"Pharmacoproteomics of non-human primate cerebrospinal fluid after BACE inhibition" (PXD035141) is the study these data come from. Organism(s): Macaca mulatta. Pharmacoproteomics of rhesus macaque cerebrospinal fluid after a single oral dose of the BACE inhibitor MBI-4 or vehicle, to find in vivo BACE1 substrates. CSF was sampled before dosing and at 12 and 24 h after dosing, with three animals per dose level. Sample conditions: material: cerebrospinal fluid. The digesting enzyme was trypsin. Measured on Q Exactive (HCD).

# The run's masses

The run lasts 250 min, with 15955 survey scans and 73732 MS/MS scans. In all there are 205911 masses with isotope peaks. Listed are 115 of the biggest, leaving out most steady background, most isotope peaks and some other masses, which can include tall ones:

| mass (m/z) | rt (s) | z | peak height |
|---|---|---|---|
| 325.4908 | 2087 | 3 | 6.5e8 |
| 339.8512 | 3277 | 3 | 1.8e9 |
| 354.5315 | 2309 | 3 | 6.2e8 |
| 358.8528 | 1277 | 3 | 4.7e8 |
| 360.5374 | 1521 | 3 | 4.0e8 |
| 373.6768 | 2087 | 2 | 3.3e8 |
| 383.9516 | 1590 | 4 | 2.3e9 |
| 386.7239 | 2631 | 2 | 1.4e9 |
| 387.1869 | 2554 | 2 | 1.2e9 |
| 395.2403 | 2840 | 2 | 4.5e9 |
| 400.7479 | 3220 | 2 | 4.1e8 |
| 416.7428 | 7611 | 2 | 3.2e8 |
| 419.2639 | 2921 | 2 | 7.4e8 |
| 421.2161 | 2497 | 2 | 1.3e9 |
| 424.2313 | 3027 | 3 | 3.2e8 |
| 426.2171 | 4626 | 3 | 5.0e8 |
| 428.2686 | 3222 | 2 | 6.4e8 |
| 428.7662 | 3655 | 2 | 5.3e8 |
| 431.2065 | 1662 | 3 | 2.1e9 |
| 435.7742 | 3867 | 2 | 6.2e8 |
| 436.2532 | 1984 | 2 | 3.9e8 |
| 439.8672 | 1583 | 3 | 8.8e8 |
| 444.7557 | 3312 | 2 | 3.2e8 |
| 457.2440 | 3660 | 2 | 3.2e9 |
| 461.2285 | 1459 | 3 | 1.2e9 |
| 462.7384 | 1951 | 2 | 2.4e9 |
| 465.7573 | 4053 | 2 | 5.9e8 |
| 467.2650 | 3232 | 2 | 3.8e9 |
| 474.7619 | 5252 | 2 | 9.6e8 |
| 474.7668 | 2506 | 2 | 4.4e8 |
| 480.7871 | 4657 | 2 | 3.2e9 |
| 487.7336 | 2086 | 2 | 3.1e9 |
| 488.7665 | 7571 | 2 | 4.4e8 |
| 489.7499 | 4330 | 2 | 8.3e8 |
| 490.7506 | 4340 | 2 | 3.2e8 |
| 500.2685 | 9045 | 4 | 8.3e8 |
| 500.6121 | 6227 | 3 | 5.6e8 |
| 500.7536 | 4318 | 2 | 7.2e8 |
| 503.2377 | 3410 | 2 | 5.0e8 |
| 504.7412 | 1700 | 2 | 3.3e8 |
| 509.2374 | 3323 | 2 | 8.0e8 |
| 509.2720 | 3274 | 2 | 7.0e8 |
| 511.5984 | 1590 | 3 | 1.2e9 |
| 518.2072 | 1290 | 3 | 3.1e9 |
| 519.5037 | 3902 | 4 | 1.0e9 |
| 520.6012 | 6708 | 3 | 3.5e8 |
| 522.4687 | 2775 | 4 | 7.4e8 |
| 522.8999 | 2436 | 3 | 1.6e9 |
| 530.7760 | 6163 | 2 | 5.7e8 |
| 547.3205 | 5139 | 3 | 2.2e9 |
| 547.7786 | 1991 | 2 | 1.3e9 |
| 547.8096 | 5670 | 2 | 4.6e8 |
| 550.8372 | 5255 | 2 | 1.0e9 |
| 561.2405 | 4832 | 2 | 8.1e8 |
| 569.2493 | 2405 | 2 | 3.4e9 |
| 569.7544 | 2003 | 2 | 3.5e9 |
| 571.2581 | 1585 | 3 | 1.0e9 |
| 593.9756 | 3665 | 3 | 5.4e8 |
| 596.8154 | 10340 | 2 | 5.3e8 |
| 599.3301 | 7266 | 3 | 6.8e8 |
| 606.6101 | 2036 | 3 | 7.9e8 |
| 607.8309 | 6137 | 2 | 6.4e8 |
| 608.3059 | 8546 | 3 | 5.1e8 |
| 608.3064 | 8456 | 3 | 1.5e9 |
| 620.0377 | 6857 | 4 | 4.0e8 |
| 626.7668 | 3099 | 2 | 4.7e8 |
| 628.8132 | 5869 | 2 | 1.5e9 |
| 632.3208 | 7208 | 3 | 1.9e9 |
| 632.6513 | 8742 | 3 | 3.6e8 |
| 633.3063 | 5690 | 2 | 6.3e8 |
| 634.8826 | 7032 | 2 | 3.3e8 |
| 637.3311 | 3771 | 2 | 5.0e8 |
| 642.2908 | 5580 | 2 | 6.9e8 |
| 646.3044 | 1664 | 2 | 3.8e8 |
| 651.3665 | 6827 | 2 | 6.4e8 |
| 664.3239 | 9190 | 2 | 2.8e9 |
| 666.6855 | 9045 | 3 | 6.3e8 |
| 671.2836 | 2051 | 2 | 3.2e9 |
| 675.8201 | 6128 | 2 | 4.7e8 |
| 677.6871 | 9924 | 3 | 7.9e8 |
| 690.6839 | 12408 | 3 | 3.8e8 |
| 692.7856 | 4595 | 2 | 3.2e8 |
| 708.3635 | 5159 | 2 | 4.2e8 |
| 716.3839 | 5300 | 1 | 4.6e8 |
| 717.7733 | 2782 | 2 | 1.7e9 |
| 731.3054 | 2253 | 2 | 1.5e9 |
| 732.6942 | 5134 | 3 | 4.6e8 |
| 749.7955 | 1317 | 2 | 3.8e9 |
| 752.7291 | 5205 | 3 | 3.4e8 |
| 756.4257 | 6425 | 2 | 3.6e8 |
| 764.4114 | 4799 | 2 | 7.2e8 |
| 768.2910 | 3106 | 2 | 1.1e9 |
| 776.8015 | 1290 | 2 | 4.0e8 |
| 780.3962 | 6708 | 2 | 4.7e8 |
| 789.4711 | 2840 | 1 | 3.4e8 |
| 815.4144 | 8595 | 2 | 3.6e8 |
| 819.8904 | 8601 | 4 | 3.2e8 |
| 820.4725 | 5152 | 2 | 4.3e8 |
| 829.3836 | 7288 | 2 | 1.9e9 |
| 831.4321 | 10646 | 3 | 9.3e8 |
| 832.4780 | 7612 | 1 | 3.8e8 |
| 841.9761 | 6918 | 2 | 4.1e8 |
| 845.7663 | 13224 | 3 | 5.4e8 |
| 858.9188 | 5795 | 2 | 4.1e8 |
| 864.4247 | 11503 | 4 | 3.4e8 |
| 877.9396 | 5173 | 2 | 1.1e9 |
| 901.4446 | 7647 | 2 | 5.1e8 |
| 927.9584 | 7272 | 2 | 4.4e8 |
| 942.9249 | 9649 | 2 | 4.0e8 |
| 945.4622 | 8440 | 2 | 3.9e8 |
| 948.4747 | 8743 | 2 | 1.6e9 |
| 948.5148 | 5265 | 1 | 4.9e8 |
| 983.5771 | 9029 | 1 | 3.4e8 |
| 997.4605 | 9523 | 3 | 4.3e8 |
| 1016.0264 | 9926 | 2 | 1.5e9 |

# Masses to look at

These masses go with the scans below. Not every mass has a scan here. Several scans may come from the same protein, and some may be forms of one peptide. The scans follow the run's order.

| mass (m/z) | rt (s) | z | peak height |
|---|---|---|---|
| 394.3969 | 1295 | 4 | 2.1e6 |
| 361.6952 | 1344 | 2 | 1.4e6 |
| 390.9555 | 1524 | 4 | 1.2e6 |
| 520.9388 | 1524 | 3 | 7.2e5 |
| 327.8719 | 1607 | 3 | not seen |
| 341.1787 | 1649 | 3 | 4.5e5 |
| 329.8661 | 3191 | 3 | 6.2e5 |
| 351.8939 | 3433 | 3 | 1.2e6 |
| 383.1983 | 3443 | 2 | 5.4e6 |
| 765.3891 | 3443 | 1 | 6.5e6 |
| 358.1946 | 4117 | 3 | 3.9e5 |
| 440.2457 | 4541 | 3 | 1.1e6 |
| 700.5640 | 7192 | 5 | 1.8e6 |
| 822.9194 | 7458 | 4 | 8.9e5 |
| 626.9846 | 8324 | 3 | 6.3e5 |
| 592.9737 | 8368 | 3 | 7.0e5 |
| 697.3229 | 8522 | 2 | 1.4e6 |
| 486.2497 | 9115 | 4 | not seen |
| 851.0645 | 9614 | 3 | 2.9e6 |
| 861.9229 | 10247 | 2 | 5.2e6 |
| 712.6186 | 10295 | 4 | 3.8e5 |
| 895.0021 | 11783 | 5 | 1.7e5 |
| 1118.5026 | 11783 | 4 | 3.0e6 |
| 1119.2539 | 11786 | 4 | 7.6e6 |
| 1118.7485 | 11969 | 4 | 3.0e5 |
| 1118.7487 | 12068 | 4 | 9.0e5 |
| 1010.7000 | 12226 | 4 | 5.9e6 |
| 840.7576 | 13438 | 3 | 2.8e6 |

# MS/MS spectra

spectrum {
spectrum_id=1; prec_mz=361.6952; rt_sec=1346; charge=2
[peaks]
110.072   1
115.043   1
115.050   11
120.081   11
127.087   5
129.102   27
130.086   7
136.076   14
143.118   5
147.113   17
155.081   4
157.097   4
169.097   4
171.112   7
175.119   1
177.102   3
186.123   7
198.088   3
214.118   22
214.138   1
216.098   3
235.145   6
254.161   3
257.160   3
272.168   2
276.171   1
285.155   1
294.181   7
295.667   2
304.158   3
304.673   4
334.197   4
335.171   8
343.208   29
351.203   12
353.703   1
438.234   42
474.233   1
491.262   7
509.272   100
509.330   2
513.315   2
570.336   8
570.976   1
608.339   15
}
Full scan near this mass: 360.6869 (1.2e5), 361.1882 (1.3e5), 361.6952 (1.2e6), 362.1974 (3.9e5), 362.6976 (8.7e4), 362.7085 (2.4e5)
Call: GGVASGFK
Probability correct: 0.99
Source protein: Gelsolin (GSN, F7HP21)
Annotation: b2+ at 115.050 | immonium F at 120.081 | y1-H2O+ at 129.102 | y1-NH3+ at 130.086 | VA-CO internal at 143.118 | y1+ at 147.113 | GV internal at 157.097 | VA internal at 171.112 | a3+ at 186.123 | ASG-H2O internal at 198.088 | b3+ at 214.118 | ASG internal at 216.098 | a4+ at 257.160 | y2-H2O+ at 276.171 | b4+ at 285.155 | y2+ at 294.181 | y6-H2O++ at 295.667 | y6++ at 304.673 | y3+ at 351.203 | y4+ at 438.234 | y5-H2O+ at 491.262 | y5+ at 509.272 | y6+ at 608.339

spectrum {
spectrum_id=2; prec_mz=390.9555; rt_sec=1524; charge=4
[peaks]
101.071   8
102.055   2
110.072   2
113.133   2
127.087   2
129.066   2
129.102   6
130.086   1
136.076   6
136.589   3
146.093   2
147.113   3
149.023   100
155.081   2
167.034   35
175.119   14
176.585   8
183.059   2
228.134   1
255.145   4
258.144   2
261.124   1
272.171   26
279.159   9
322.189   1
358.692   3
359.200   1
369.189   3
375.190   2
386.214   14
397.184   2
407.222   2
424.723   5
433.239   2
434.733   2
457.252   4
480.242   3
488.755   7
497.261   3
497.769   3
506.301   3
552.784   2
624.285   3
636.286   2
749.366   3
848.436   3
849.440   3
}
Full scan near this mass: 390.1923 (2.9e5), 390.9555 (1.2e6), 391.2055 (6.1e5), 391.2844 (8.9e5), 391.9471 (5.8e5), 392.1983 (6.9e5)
Call: YPHTHLVQQANPR
Probability correct: 0.99
Source protein: Growth/differentiation factor 11 (GDF11, F7H0W8)
Annotation: immonium Q at 101.071 | immonium H at 110.072 | immonium Y at 136.076 | y2++ at 136.589 | y1+ at 175.119 | y2-NH3+ at 255.145 | b2+ at 261.124 | y2+ at 272.171 | y3-NH3+ at 369.189 | b6++ at 375.190 | y3+ at 386.214 | b7++ at 424.723 | y4+ at 457.252 | b8-NH3++ at 480.242 | b8++ at 488.755 | b9++ at 552.784 | b5+ at 636.286 | b6+ at 749.366 | b7+ at 848.436 | b7+ isotope at 849.440

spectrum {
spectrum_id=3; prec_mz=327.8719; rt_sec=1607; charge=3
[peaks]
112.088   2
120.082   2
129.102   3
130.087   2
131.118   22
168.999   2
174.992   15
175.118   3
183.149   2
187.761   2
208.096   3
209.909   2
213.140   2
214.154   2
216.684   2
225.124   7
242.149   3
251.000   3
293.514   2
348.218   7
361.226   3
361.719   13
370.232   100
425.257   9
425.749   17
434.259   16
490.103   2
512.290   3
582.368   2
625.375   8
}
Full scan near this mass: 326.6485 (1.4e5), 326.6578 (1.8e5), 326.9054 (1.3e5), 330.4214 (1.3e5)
Call: IQPLRTPR picked at isotope +1
Probability correct: 0.55
Source protein: Receptor-type tyrosine-protein phosphatase delta (PTPRD, A0A5F8A4T4), if the peptide is right
Annotation: immonium R-NH3 at 112.088 | y1+ at 175.118 | a2+ at 214.154 | b2-NH3+ at 225.124 | b2+ at 242.149 | y6-H2O++ at 361.226 | y6-NH3++ at 361.719 | y6++ at 370.232 | y7-H2O++ at 425.257 | y7-NH3++ at 425.749 | y7++ at 434.259 | y4-NH3+ at 512.290 | y5-NH3+ at 625.375

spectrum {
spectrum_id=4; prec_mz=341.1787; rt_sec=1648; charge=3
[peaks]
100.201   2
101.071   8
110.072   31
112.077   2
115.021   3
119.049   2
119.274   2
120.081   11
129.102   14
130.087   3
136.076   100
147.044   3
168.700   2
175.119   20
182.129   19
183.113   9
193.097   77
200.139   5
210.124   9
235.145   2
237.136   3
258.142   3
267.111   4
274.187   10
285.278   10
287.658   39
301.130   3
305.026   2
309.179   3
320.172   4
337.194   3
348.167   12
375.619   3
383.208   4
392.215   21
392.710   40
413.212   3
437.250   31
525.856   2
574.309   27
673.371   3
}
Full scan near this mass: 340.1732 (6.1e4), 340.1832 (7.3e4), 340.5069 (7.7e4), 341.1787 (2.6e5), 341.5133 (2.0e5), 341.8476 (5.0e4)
Call: GYQVHYVR
Probability correct: 0.98
Source protein: Receptor-type tyrosine-protein phosphatase delta (PTPRD, A0A5F8A4T4)
Annotation: immonium Q at 101.071 | immonium H at 110.072 | immonium Y at 136.076 | y1+ at 175.119 | a2+ at 193.097 | VH internal at 237.136 | y2+ at 274.187 | y4++ at 287.658 | HY internal at 301.130 | y5++ at 337.194 | y6-NH3++ at 392.710 | y3+ at 437.250 | y4+ at 574.309 | y5+ at 673.371

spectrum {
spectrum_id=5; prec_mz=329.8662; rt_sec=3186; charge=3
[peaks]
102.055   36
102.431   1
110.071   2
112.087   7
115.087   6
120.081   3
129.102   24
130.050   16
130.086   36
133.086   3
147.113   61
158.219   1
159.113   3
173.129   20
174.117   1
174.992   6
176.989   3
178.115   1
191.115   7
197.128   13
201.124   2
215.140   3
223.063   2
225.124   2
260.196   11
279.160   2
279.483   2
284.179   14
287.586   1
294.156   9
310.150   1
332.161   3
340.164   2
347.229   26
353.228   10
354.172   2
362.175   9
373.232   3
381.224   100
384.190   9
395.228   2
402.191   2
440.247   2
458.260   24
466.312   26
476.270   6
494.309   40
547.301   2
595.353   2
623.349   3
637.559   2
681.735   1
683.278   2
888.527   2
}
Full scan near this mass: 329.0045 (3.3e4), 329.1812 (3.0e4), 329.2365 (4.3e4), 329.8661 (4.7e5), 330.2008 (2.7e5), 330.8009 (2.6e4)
Call: ELRLESIK
Probability correct: 0.90
Source protein: Growth/differentiation factor 11 (GDF11, F7H0W8)
Annotation: a1+ at 102.055 | immonium R-NH3 at 112.087 | y1-H2O+ at 129.102 | y1-NH3+ at 130.086 | y1+ at 147.113 | SI-CO internal at 173.129 | y3++ at 174.117 | b3-H2O++ at 191.115 | SI internal at 201.124 | a2+ at 215.140 | b2-H2O+ at 225.124 | y2+ at 260.196 | y3+ at 347.229 | y6++ at 373.232 | b3-H2O+ at 381.224 | y4-H2O+ at 458.260 | y4+ at 476.270 | b4-H2O+ at 494.309 | b5-H2O+ at 623.349

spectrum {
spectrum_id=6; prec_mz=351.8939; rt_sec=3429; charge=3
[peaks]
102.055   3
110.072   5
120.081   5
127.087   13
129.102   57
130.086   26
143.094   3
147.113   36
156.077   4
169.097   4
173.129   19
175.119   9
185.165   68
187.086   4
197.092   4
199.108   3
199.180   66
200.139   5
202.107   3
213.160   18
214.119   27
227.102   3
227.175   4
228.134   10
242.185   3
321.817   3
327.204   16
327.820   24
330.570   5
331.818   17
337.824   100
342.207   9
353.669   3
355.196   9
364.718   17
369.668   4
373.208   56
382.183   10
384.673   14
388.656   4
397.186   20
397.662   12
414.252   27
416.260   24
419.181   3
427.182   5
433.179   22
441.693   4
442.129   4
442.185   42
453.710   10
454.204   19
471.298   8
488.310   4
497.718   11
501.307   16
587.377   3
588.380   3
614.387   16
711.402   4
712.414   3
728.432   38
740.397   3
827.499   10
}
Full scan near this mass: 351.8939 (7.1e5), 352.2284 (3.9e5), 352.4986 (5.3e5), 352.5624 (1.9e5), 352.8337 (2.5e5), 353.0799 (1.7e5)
Call: LIVNLKPEK
Probability correct: 0.99
Source protein: Receptor-type tyrosine-protein phosphatase delta (PTPRD, A0A5F8A4T4)
Annotation: immonium E at 102.055 | y1-H2O+ at 129.102 | y1-NH3+ at 130.086 | y1+ at 147.113 | a2+ at 199.180 | b2+ at 227.175 | IVN internal at 327.204 | y3-H2O+ at 355.196 | y6++ at 364.718 | y3+ at 373.208 | y7++ at 414.252 | y4+ at 501.307 | y5+ at 614.387 | y6-NH3+ at 711.402 | y6+ at 728.432 | y7+ at 827.499

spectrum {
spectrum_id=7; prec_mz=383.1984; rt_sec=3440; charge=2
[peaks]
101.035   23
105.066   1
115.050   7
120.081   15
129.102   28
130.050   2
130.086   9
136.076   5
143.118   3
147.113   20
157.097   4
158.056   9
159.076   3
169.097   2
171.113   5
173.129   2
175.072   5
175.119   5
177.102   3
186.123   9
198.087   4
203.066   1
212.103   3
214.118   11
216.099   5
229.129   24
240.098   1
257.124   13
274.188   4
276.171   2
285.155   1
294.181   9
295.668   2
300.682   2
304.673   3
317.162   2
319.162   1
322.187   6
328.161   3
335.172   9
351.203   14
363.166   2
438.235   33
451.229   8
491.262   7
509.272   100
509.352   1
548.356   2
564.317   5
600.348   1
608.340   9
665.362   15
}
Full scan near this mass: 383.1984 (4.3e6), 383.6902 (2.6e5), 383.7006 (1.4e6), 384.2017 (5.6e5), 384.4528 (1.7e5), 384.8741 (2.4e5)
Compared with scan 1, this peptide measures about 43.01 Da heavier. Shared peaks include that scan's y1+, y2+, y3+, y4+, y5+, y6+ and y6++. Shifted by that mass: scan 1's b2+ to 158.056, b3+ to 257.124, b4+ to 328.161.
Call: (carb)-GGVASGFK
Probability correct: 0.85
Source protein: Gelsolin (GSN, F7HP21)
Annotation: b1+ at 101.035 | immonium F at 120.081 | y1-H2O+ at 129.102 | y1-NH3+ at 130.086 | VA-CO internal at 143.118 | y1+ at 147.113 | GV internal at 157.097 | b2+ at 158.056 | AS internal at 159.076 | VA internal at 171.113 | ASG-H2O internal at 198.087 | ASG internal at 216.099 | a3+ at 229.129 | b3+ at 257.124 | y2-H2O+ at 276.171 | y2+ at 294.181 | y6-H2O++ at 295.668 | y6++ at 304.673 | b4+ at 328.161 | y3+ at 351.203 | ASGF internal at 363.166 | y4+ at 438.235 | y5-H2O+ at 491.262 | y5+ at 509.272 | y6+ at 608.340 | y7+ at 665.362

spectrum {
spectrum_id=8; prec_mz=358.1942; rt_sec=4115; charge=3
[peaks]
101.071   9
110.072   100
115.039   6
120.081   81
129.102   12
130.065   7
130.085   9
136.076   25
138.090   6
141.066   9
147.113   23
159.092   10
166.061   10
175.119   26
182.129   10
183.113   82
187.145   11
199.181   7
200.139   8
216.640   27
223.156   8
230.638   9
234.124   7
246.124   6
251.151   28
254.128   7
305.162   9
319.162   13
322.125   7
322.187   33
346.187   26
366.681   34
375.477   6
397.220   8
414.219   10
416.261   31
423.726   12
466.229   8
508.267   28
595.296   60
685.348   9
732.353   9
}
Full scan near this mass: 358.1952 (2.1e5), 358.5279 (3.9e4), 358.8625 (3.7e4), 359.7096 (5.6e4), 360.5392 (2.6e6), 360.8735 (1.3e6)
Call: QVLHSWFR
Probability correct: 0.99
Source protein: Growth/differentiation factor 11 (GDF11, F7H0W8)
Annotation: a1+ at 101.071 | immonium H at 110.072 | immonium F at 120.081 | immonium W at 159.092 | y1+ at 175.119 | a2+ at 200.139 | LH-CO internal at 223.156 | b4-H2O++ at 230.638 | y3-NH3++ at 246.124 | LH internal at 251.151 | y2-NH3+ at 305.162 | y2+ at 322.187 | y5++ at 366.681 | y6-H2O++ at 414.219 | y3+ at 508.267 | y4+ at 595.296 | y5+ at 732.353

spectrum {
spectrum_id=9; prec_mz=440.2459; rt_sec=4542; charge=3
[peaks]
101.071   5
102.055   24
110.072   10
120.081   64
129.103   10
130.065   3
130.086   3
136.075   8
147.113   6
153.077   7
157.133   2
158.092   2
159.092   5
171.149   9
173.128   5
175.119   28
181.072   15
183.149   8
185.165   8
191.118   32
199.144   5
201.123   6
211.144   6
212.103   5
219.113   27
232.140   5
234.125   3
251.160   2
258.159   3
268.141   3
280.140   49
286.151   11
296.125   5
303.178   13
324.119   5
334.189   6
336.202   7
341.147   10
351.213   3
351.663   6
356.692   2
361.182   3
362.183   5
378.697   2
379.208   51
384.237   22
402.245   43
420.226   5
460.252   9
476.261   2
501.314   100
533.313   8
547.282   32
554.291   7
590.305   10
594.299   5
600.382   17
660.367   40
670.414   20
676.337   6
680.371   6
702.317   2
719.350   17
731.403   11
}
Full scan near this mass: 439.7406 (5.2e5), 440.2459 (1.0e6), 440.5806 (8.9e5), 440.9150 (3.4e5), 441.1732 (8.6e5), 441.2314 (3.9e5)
Call: (carb)-HVVPNEVVVQR
Probability correct: 0.80
Source protein: Gelsolin (GSN, F7HP21), if the peptide is right
Annotation: immonium Q at 101.071 | immonium E at 102.055 | immonium H at 110.072 | a1+ at 153.077 | y1-NH3+ at 158.092 | VV-CO internal at 171.149 | y1+ at 175.119 | b1+ at 181.072 | VV internal at 199.144 | PN internal at 212.103 | y4++ at 251.160 | b2+ at 280.140 | y2-NH3+ at 286.151 | y2+ at 303.178 | PNE internal at 341.147 | a3+ at 351.213 | b6-NH3++ at 351.663 | b3+ at 379.208 | y3-H2O+ at 384.237 | y3+ at 402.245 | b4+ at 476.261 | y4+ at 501.314 | b5+ at 590.305 | y5+ at 600.382 | b6-NH3+ at 702.317 | b6+ at 719.350

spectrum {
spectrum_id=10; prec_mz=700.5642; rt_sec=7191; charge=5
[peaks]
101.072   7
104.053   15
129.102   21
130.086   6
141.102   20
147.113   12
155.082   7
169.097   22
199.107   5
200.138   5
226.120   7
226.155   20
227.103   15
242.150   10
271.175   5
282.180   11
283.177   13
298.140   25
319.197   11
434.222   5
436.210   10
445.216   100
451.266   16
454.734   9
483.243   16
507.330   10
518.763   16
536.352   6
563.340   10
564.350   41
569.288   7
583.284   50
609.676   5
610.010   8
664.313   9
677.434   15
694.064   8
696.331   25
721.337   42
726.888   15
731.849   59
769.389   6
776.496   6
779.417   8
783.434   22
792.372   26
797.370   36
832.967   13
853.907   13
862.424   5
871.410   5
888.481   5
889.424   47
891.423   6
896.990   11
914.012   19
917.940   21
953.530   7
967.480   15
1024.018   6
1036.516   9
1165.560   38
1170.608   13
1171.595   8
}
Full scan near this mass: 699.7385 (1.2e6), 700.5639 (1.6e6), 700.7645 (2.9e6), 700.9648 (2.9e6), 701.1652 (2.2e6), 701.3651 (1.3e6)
Call: ARVHVSEEGAEPEAMLQVLGPKPALPAGTEDTAK
Probability correct: 0.99
Source protein: Gelsolin (GSN, F7HP21)
Annotation: immonium Q at 101.072 | immonium M at 104.053 | y1-H2O+ at 129.102 | y1-NH3+ at 130.086 | PA-CO internal at 141.102 | y1+ at 147.113 | GP internal at 155.082 | PA internal at 169.097 | EP-CO internal at 199.107 | y2-H2O+ at 200.138 | PAG internal at 226.120 | PK internal at 226.155 | EP internal at 227.103 | LQ internal at 242.150 | PAL internal at 282.180 | GPK internal at 283.177 | AEP internal at 298.140 | y3+ at 319.197 | y4+ at 434.222 | y9-H2O++ at 436.210 | y9++ at 445.216 | b8++ at 454.734 | b9++ at 483.243 | PKPAL internal at 507.330 | b10++ at 518.763 | b5+ at 563.340 | b11++ at 583.284 | y6+ at 664.313 | b13++ at 696.331 | y7+ at 721.337 | y15++ at 726.888 | b14++ at 731.849 | b7+ at 779.417 | y16++ at 783.434 | y8+ at 792.372 | b15++ at 797.370 | y17++ at 832.967 | b16++ at 853.907 | y9-H2O+ at 871.410 | y18-NH3++ at 888.481 | y9+ at 889.424 | b8-NH3+ at 891.423 | y18++ at 896.990 | b17++ at 917.940 | y19++ at 953.530 | b18++ at 967.480 | b19++ at 1024.018 | b10+ at 1036.516 | b11+ at 1165.560 | y12+ at 1170.608

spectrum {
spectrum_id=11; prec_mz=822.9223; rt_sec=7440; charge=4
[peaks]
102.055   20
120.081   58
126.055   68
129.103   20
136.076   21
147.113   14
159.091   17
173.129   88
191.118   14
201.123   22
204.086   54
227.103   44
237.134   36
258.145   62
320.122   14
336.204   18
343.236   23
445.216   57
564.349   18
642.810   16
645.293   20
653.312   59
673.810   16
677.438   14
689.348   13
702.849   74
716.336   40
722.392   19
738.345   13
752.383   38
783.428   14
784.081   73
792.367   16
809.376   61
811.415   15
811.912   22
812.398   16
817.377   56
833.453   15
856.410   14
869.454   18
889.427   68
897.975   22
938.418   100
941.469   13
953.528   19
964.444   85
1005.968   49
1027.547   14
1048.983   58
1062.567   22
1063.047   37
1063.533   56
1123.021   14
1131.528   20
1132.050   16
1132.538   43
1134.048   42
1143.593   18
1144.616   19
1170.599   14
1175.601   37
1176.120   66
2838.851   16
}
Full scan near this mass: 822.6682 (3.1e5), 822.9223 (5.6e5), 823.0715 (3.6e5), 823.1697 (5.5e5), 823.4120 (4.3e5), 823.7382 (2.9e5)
Call: VHVSEEGAEPEAM(ox)LQVLGPKPALPAGTEDTAK picked at isotope +1
Probability correct: 0.90
Source protein: Gelsolin (GSN, F7HP21)
Annotation: immonium E at 102.055 | y1-H2O+ at 129.103 | y1+ at 147.113 | y2-NH3+ at 201.123 | b2+ at 237.134 | b3+ at 336.204 | y9++ at 445.216 | b7+ at 738.345 | y16++ at 783.428 | y23+++ at 784.081 | y8+ at 792.367 | b8+ at 809.376 | y9+ at 889.427 | b9+ at 938.418 | y19++ at 953.528 | y21++ at 1062.567 | y31+++ at 1063.533 | y12+ at 1170.599

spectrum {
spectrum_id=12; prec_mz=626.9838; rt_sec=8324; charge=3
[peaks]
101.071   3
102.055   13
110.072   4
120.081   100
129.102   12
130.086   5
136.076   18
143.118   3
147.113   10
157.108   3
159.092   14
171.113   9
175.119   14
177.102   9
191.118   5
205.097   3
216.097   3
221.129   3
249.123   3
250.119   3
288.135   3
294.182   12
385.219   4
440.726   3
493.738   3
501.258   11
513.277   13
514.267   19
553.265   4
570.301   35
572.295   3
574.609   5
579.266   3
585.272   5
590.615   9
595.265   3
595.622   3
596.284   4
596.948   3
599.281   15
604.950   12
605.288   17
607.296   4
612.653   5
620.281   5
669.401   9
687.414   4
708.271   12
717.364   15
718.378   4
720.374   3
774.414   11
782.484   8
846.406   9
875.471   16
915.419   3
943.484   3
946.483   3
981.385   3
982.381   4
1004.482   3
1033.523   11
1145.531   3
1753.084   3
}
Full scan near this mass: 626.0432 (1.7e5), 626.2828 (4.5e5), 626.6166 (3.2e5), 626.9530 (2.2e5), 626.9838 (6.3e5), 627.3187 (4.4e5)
Call: REVQGFESATFLGYFK
Probability correct: 0.99
Source protein: Gelsolin (GSN, F7HP21)
Annotation: immonium Q at 101.071 | immonium E at 102.055 | immonium F at 120.081 | y1-H2O+ at 129.102 | y1-NH3+ at 130.086 | immonium Y at 136.076 | LG-CO internal at 143.118 | y1+ at 147.113 | LG internal at 171.113 | GF-CO internal at 177.102 | GF internal at 205.097 | y4-NH3++ at 249.123 | y2+ at 294.182 | b3+ at 385.219 | b9-H2O++ at 493.738 | b4+ at 513.277 | y4+ at 514.267 | b10++ at 553.265 | b5+ at 570.301 | b6+ at 717.364 | y6+ at 774.414 | b7+ at 846.406 | y7+ at 875.471 | b8-H2O+ at 915.419 | b9+ at 1004.482 | y9+ at 1033.523 | y10-NH3+ at 1145.531

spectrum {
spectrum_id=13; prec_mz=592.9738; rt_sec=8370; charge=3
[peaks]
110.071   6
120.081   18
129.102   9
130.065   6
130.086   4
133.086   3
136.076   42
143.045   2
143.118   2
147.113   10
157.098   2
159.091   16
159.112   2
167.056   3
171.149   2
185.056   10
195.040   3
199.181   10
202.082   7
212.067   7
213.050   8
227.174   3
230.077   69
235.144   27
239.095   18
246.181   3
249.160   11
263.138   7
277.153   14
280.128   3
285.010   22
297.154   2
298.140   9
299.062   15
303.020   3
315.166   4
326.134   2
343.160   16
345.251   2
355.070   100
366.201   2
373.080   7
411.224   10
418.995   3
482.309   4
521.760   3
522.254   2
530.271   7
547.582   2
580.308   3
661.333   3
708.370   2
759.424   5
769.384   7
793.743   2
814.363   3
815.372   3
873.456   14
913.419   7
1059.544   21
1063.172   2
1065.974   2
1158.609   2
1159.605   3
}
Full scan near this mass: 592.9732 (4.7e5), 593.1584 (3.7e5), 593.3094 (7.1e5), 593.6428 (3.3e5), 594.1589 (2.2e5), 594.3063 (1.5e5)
Call: DNLLYVWNNYHVVK
Probability correct: 0.99
Source protein: Adhesion G protein-coupled receptor L3 (ADGRL3, F7HQJ6)
Annotation: immonium H at 110.071 | y1-H2O+ at 129.102 | y1-NH3+ at 130.086 | immonium Y at 136.076 | y1+ at 147.113 | immonium W at 159.091 | LL-CO internal at 199.181 | a2+ at 202.082 | b2-H2O+ at 212.067 | b2-NH3+ at 213.050 | LL internal at 227.174 | b2+ at 230.077 | YV-CO internal at 235.144 | y2+ at 246.181 | LY-CO internal at 249.160 | YV internal at 263.138 | LY internal at 277.153 | a3+ at 315.166 | b3-NH3+ at 326.134 | b3+ at 343.160 | y3+ at 345.251 | y4+ at 482.309 | y8-NH3++ at 521.760 | y8++ at 530.271 | y10++ at 661.333 | y6+ at 759.424 | y7+ at 873.456 | y8+ at 1059.544 | y9+ at 1158.609 | y9+ isotope at 1159.605

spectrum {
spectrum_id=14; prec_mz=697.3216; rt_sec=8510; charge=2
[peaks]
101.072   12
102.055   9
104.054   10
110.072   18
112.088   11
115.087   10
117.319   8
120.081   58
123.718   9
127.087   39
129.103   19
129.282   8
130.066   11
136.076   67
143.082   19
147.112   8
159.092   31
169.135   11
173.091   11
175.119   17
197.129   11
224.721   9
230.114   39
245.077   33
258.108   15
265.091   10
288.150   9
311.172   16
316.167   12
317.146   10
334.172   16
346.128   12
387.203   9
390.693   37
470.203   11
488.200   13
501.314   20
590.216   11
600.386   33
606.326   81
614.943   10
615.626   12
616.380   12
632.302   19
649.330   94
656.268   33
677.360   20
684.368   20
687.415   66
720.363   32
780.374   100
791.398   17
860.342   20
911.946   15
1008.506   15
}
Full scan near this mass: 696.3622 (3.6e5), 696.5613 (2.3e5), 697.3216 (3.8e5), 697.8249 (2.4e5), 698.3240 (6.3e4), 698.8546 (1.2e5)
Call: no peptide assigned

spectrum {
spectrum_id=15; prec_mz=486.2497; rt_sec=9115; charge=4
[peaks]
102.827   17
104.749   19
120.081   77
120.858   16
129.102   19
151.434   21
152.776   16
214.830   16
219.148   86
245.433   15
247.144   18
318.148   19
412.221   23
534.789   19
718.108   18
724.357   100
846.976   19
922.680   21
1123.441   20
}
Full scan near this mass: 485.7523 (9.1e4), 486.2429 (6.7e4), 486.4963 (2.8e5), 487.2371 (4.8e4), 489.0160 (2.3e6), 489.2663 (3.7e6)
Call: unknown

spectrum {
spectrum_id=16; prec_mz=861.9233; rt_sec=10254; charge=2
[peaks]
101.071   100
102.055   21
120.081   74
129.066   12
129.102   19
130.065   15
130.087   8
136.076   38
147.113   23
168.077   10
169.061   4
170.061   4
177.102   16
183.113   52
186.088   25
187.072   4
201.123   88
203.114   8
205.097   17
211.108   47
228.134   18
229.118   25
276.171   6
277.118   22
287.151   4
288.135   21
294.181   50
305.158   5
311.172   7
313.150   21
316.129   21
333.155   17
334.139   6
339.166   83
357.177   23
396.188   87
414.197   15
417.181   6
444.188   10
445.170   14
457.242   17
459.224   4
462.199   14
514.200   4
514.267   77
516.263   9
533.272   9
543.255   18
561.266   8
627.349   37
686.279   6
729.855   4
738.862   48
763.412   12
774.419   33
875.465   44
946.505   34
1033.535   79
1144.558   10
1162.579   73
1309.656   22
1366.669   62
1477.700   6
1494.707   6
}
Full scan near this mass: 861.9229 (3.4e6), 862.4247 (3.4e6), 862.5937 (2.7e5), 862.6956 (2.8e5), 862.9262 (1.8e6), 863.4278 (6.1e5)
Relative to scan 12, the neutral mass is about 156.10 Da lighter. Recurring here: scan 12's y1+, y2+, y4+, y6+, y7+ and y9+. Moved by the same mass: that scan's b3+ to 229.118 (b2+ here), b4+ to 357.177 (b3+ here), b5+ to 414.197 (b4+ here), b6+ to 561.266 (b5+ here).
Call: EVQGFESATFLGYFK
Probability correct: 0.99
Source protein: Gelsolin (GSN, F7HP21)
Annotation: immonium Q at 101.071 | a1+ at 102.055 | immonium F at 120.081 | y1-H2O+ at 129.102 | y1-NH3+ at 130.087 | immonium Y at 136.076 | y1+ at 147.113 | GF-CO internal at 177.102 | QG internal at 186.088 | a2+ at 201.123 | GF internal at 205.097 | b2-H2O+ at 211.108 | VQ internal at 228.134 | b2+ at 229.118 | y2-H2O+ at 276.171 | FE internal at 277.118 | y2+ at 294.181 | GFE-H2O internal at 316.129 | QGF internal at 333.155 | GFE internal at 334.139 | b3-H2O+ at 339.166 | b3+ at 357.177 | b4-H2O+ at 396.188 | b4+ at 414.197 | y3+ at 457.242 | QGFE internal at 462.199 | y4+ at 514.267 | a5+ at 533.272 | b5-H2O+ at 543.255 | b5+ at 561.266 | y5+ at 627.349 | y13-H2O++ at 738.862 | y6+ at 774.419 | y7+ at 875.465 | y8+ at 946.505 | y9+ at 1033.535 | y10-H2O+ at 1144.558 | y10+ at 1162.579 | y11+ at 1309.656 | y12+ at 1366.669 | y13-NH3+ at 1477.700

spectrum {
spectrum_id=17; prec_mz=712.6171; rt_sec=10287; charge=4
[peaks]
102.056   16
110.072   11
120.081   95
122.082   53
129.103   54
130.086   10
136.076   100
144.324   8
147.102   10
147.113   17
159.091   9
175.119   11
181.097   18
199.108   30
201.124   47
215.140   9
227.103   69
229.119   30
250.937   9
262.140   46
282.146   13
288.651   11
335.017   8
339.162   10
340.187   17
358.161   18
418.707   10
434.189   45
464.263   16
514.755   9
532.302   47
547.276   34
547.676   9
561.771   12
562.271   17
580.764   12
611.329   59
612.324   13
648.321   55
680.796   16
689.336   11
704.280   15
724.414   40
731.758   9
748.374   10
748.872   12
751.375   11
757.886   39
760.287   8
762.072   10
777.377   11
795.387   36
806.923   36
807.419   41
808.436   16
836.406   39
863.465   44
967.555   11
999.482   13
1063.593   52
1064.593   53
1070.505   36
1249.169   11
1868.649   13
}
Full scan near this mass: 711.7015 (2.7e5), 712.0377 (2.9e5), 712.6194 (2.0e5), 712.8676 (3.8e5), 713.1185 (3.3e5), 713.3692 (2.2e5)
Call: EVELKPYIAAHFDVLPTEFTLGDDK
Probability correct: 0.90
Source protein: Receptor-type tyrosine-protein phosphatase delta (PTPRD, A0A5F8A4T4)
Annotation: a1+ at 102.056 | immonium H at 110.072 | immonium F at 120.081 | y1-H2O+ at 129.103 | y1-NH3+ at 130.086 | immonium Y at 136.076 | y1+ at 147.113 | PT-H2O internal at 181.097 | PT internal at 199.108 | a2+ at 201.124 | TL internal at 215.140 | b2+ at 229.119 | y2+ at 262.140 | b6-NH3++ at 340.187 | b3+ at 358.161 | y4+ at 434.189 | y5+ at 547.276 | y10++ at 561.771 | y10++ isotope at 562.271 | y6+ at 648.321 | b13-NH3++ at 748.872 | y7-H2O+ at 777.377 | y7+ at 795.387 | b14++ at 806.923 | b14++ isotope at 807.419 | b15++ at 863.465

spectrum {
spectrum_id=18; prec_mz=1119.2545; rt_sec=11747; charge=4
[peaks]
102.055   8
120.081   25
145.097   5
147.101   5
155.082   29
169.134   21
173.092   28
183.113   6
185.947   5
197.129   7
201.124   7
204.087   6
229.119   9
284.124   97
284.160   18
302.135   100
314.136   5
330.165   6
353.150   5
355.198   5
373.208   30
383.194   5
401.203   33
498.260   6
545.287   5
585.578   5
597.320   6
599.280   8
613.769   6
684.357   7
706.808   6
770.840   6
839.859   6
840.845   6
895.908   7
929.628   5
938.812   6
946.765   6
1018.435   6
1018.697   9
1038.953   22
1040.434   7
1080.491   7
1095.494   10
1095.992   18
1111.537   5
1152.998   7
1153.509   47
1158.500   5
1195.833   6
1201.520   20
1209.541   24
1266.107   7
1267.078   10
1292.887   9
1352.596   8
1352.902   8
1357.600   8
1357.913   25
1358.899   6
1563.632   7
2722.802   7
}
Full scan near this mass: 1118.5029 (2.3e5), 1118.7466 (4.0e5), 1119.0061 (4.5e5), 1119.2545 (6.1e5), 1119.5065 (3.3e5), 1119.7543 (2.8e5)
Call: ATEVPVSWESFNNGDC(cam)FILDLGNDIHQWC(cam)GSNSNRFER picked at isotope +3
Probability correct: 0.65
Not ruled out: ATEVPVSWESFNN(deam)GDC(cam)FILDLGNDIHQWC(cam)GSNSNRFER picked at isotope +2, probability 0.20
Source protein: Gelsolin (GSN, F7HP21)
Annotation for the first candidate: immonium E at 102.055 | immonium F at 120.081 | a2+ at 145.097 | b2-H2O+ at 155.082 | VP-CO internal at 169.134 | b2+ at 173.092 | VP internal at 197.129 | EV-CO internal at 201.124 | EV internal at 229.119 | b3-H2O+ at 284.124 | PVS internal at 284.160 | b3+ at 302.135 | TEV internal at 330.165 | a4+ at 373.208 | b4-H2O+ at 383.194 | b4+ at 401.203 | b5+ at 498.260 | b6+ at 597.320 | PVSWE internal at 599.280 | y10++ at 613.769 | b7+ at 684.357 | y11++ at 706.808 | y12++ at 770.840 | y14++ at 895.908 | y23+++ at 946.765 | y17++ at 1038.953 | y18++ at 1095.494 | y18++ isotope at 1095.992 | y19++ at 1152.998 | y19++ isotope at 1153.509 | y20++ at 1209.541 | y21++ at 1266.107 | y34+++ at 1357.600

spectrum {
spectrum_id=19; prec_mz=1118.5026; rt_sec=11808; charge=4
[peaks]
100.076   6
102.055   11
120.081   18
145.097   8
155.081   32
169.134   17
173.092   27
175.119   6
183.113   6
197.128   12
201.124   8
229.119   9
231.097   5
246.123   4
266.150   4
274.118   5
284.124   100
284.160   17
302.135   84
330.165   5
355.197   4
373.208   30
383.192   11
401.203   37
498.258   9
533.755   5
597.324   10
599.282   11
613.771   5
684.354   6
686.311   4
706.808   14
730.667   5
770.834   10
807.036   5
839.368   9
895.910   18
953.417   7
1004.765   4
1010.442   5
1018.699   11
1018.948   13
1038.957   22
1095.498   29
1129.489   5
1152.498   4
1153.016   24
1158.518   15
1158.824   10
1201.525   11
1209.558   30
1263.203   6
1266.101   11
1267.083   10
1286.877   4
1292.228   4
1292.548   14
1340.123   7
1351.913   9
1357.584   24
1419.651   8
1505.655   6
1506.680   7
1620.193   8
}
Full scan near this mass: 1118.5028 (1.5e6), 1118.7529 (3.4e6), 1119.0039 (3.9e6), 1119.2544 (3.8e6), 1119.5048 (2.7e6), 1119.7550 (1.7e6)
Call: ATEVPVSWESFNNGDC(cam)FILDLGNDIHQWC(cam)GSNSNRFER
Probability correct: 0.99
Source protein: Gelsolin (GSN, F7HP21)
Annotation: immonium E at 102.055 | immonium F at 120.081 | a2+ at 145.097 | b2-H2O+ at 155.081 | VP-CO internal at 169.134 | b2+ at 173.092 | y1+ at 175.119 | VP internal at 197.128 | EV-CO internal at 201.124 | EV internal at 229.119 | TE internal at 231.097 | SW-CO internal at 246.123 | PVS-H2O internal at 266.150 | SW internal at 274.118 | b3-H2O+ at 284.124 | PVS internal at 284.160 | b3+ at 302.135 | TEV internal at 330.165 | a4+ at 373.208 | b4-H2O+ at 383.192 | b4+ at 401.203 | b5+ at 498.258 | y9++ at 533.755 | b6+ at 597.324 | PVSWE internal at 599.282 | y10++ at 613.771 | b7+ at 684.354 | PVSWES internal at 686.311 | y11++ at 706.808 | y18+++ at 730.667 | y12++ at 770.834 | y13++ at 839.368 | y14++ at 895.910 | y15++ at 953.417 | y16++ at 1010.442 | y17++ at 1038.957 | y18++ at 1095.498 | y19++ at 1153.016 | y20++ at 1209.558 | y31+++ at 1263.203 | y21++ at 1266.101 | y32+++ at 1292.228 | y34+++ at 1357.584 | y23++ at 1419.651 | y25++ at 1505.655

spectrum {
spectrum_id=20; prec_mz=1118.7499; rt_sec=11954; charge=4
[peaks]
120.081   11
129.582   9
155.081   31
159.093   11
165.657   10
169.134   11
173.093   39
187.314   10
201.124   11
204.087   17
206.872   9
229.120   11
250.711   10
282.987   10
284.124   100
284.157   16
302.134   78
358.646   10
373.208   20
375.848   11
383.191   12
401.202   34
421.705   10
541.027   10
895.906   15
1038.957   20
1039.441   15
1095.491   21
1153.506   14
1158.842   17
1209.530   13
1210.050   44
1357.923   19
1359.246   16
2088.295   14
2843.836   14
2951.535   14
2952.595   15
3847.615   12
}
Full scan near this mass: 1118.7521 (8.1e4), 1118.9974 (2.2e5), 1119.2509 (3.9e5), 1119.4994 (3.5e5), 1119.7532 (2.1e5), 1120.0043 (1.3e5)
Call: ATEVPVSWESFNNGDC(cam)FILDLGN(deam)DIHQWC(cam)GSNSNRFER
Probability correct: 0.25
Not ruled out: ATEVPVSWESFNN(deam)GDC(cam)FILDLGNDIHQWC(cam)GSNSNRFER, probability 0.10
Source protein: Gelsolin (GSN, F7HP21), if the peptide is right
Annotation for the first candidate: immonium F at 120.081 | b2-H2O+ at 155.081 | immonium W at 159.093 | b2+ at 173.093 | EV-CO internal at 201.124 | EV internal at 229.120 | b3-H2O+ at 284.124 | b3+ at 302.134 | a4+ at 373.208 | b4-H2O+ at 383.191 | b4+ at 401.202 | y14++ at 895.906 | y17++ at 1039.441 | y19++ at 1153.506 | y10-NH3+ at 1209.530 | y20++ at 1210.050 | y34+++ at 1357.923 | b34-H2O+ at 3847.615

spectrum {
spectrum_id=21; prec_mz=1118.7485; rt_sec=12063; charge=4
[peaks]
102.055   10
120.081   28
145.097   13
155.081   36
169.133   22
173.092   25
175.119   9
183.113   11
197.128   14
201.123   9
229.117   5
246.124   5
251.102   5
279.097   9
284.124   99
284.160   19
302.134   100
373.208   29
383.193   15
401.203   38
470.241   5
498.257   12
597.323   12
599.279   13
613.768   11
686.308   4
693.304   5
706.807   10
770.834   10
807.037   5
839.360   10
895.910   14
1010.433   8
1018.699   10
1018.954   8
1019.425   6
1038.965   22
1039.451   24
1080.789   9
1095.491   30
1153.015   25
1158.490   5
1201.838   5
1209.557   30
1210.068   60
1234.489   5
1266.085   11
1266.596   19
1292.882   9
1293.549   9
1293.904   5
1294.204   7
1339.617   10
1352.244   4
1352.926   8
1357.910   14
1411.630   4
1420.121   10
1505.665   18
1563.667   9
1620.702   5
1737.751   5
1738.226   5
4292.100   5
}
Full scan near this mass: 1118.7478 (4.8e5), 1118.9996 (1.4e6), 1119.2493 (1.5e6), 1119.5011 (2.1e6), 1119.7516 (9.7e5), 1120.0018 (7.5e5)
Compared with scan 19, this peptide measures about 0.98 Da heavier. The peaks in common include scan 19's y14++, y16++, y17++, y18++, y19++, y20++, y21++ and y25++. Moved by the same mass, divided by the ion's charge: scan 19's y34+++ to 1357.910.
Call: ATEVPVSWESFNN(deam)GDC(cam)FILDLGNDIHQWC(cam)GSNSNRFER
Probability correct: 0.75
Not ruled out: ATEVPVSWESFN(deam)NGDC(cam)FILDLGNDIHQWC(cam)GSNSNRFER, probability 0.10
Source protein: Gelsolin (GSN, F7HP21)
Annotation for the first candidate: immonium E at 102.055 | immonium F at 120.081 | a2+ at 145.097 | b2-H2O+ at 155.081 | VP-CO internal at 169.133 | b2+ at 173.092 | y1+ at 175.119 | VP internal at 197.128 | EV-CO internal at 201.123 | EV internal at 229.117 | b3-H2O+ at 284.124 | PVS internal at 284.160 | b3+ at 302.134 | a4+ at 373.208 | b4-H2O+ at 383.193 | b4+ at 401.203 | PVSW internal at 470.241 | b5+ at 498.257 | b6+ at 597.323 | PVSWE internal at 599.279 | y10++ at 613.768 | PVSWES internal at 686.308 | y11++ at 706.807 | y12++ at 770.834 | y13++ at 839.360 | y14++ at 895.910 | y16++ at 1010.433 | y17++ at 1038.965 | y18++ at 1095.491 | y19++ at 1153.015 | y29+++ at 1158.490 | y20++ at 1209.557 | y20++ isotope at 1210.068 | y21++ at 1266.085 | y21++ isotope at 1266.596 | y22++ at 1339.617 | y34+++ at 1357.910 | y25++ at 1505.665

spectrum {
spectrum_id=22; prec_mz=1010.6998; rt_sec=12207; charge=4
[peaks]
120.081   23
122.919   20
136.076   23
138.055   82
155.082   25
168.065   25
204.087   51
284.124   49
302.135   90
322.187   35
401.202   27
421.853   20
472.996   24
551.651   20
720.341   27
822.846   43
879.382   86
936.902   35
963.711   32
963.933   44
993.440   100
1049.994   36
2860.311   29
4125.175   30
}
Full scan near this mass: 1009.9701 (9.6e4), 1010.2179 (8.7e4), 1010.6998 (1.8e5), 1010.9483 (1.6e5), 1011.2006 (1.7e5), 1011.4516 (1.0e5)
Call: ATEVPVSWESFNNGDC(cam)FILDLGNDIHQWC(cam)GSNSNR picked at isotope +1
Probability correct: 0.45
Not ruled out: ATEVPVSWESFNN(deam)GDC(cam)FILDLGNDIHQWC(cam)GSNSNR, probability 0.10
Source protein: Gelsolin (GSN, F7HP21), if the peptide is right
Annotation for the first candidate: immonium F at 120.081 | b2-H2O+ at 155.082 | b3-H2O+ at 284.124 | b3+ at 302.135 | b4+ at 401.202 | y14++ at 822.846 | y15++ at 879.382 | y16++ at 936.902 | y17++ at 993.440 | y18++ at 1049.994

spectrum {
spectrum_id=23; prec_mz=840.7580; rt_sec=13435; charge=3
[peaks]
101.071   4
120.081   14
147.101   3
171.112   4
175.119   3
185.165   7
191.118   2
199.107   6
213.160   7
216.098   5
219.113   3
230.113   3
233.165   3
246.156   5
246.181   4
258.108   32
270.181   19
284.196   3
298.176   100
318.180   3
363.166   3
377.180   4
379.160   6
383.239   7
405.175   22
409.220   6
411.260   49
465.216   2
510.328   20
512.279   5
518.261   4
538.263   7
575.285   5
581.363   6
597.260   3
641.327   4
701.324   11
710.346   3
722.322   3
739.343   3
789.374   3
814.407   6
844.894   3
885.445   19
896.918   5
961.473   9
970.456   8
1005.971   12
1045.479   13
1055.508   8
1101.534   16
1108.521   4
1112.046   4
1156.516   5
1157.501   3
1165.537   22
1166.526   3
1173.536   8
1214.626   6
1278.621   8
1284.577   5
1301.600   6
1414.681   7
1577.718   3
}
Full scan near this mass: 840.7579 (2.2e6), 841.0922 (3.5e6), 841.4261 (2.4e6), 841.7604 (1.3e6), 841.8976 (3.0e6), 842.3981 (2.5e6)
Call: unknown

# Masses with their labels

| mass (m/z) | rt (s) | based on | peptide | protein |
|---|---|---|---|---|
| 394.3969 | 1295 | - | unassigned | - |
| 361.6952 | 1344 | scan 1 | GGVASGFK | GSN |
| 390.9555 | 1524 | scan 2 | YPHTHLVQQANPR | GDF11 |
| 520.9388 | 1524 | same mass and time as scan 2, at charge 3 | YPHTHLVQQANPR | GDF11 |
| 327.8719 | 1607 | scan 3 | IQPLRTPR picked at isotope +1 (uncertain) | PTPRD, if the peptide is right |
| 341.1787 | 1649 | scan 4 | GYQVHYVR | PTPRD |
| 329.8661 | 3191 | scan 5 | ELRLESIK | GDF11 |
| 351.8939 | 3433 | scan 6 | LIVNLKPEK | PTPRD |
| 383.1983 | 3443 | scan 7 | (carb)-GGVASGFK | GSN |
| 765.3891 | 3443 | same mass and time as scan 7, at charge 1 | (carb)-GGVASGFK | GSN |
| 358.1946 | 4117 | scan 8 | QVLHSWFR | GDF11 |
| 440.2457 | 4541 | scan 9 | (carb)-HVVPNEVVVQR (uncertain) | GSN, if the peptide is right |
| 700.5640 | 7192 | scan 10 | ARVHVSEEGAEPEAMLQVLGPKPALPAGTEDTAK | GSN |
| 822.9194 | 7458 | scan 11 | VHVSEEGAEPEAM(ox)LQVLGPKPALPAGTEDTAK picked at isotope +1 | GSN |
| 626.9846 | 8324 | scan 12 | REVQGFESATFLGYFK | GSN |
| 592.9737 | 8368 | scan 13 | DNLLYVWNNYHVVK | ADGRL3 |
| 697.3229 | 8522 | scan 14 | unassigned | - |
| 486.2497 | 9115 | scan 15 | unassigned | - |
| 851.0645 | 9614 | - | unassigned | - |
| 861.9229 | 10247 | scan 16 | EVQGFESATFLGYFK | GSN |
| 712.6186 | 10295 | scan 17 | EVELKPYIAAHFDVLPTEFTLGDDK | PTPRD |
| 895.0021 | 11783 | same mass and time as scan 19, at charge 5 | ATEVPVSWESFNNGDC(cam)FILDLGNDIHQWC(cam)GSNSNRFER | GSN |
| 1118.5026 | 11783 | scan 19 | ATEVPVSWESFNNGDC(cam)FILDLGNDIHQWC(cam)GSNSNRFER | GSN |
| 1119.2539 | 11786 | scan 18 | ATEVPVSWESFNNGDC(cam)FILDLGNDIHQWC(cam)GSNSNRFER picked at isotope +3 (uncertain) | GSN |
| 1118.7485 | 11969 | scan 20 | ATEVPVSWESFNNGDC(cam)FILDLGN(deam)DIHQWC(cam)GSNSNRFER (only a guess) | GSN, if the peptide is right |
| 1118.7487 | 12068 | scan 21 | ATEVPVSWESFNN(deam)GDC(cam)FILDLGNDIHQWC(cam)GSNSNRFER (site uncertain) | GSN |
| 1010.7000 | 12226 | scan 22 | ATEVPVSWESFNNGDC(cam)FILDLGNDIHQWC(cam)GSNSNR picked at isotope +1 (only a guess) | GSN, if the peptide is right |
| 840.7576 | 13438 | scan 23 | unassigned | - |

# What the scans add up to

- Scans 1, 7, 10, 11, 12, 16, 18, 19 and 21: 6 peptides of Gelsolin (GSN, F7HP21). These scans cover residues 174-189, 197-204, 227-264 and 283-316 of its 809 residues. Scans 9, 20 and 22 may belong here too.
- Scans 2, 5 and 8: 3 peptides of Growth/differentiation factor 11 (GDF11, F7H0W8). These scans cover residues 74-81, 243-250 and 354-366 of its 408 residues.
- Scans 4, 6 and 17: 3 peptides of Receptor-type tyrosine-protein phosphatase delta (PTPRD, A0A5F8A4T4). These scans cover residues 746-753, 1071-1079 and 1185-1209 of its 1930 residues. Scan 3 may belong here too.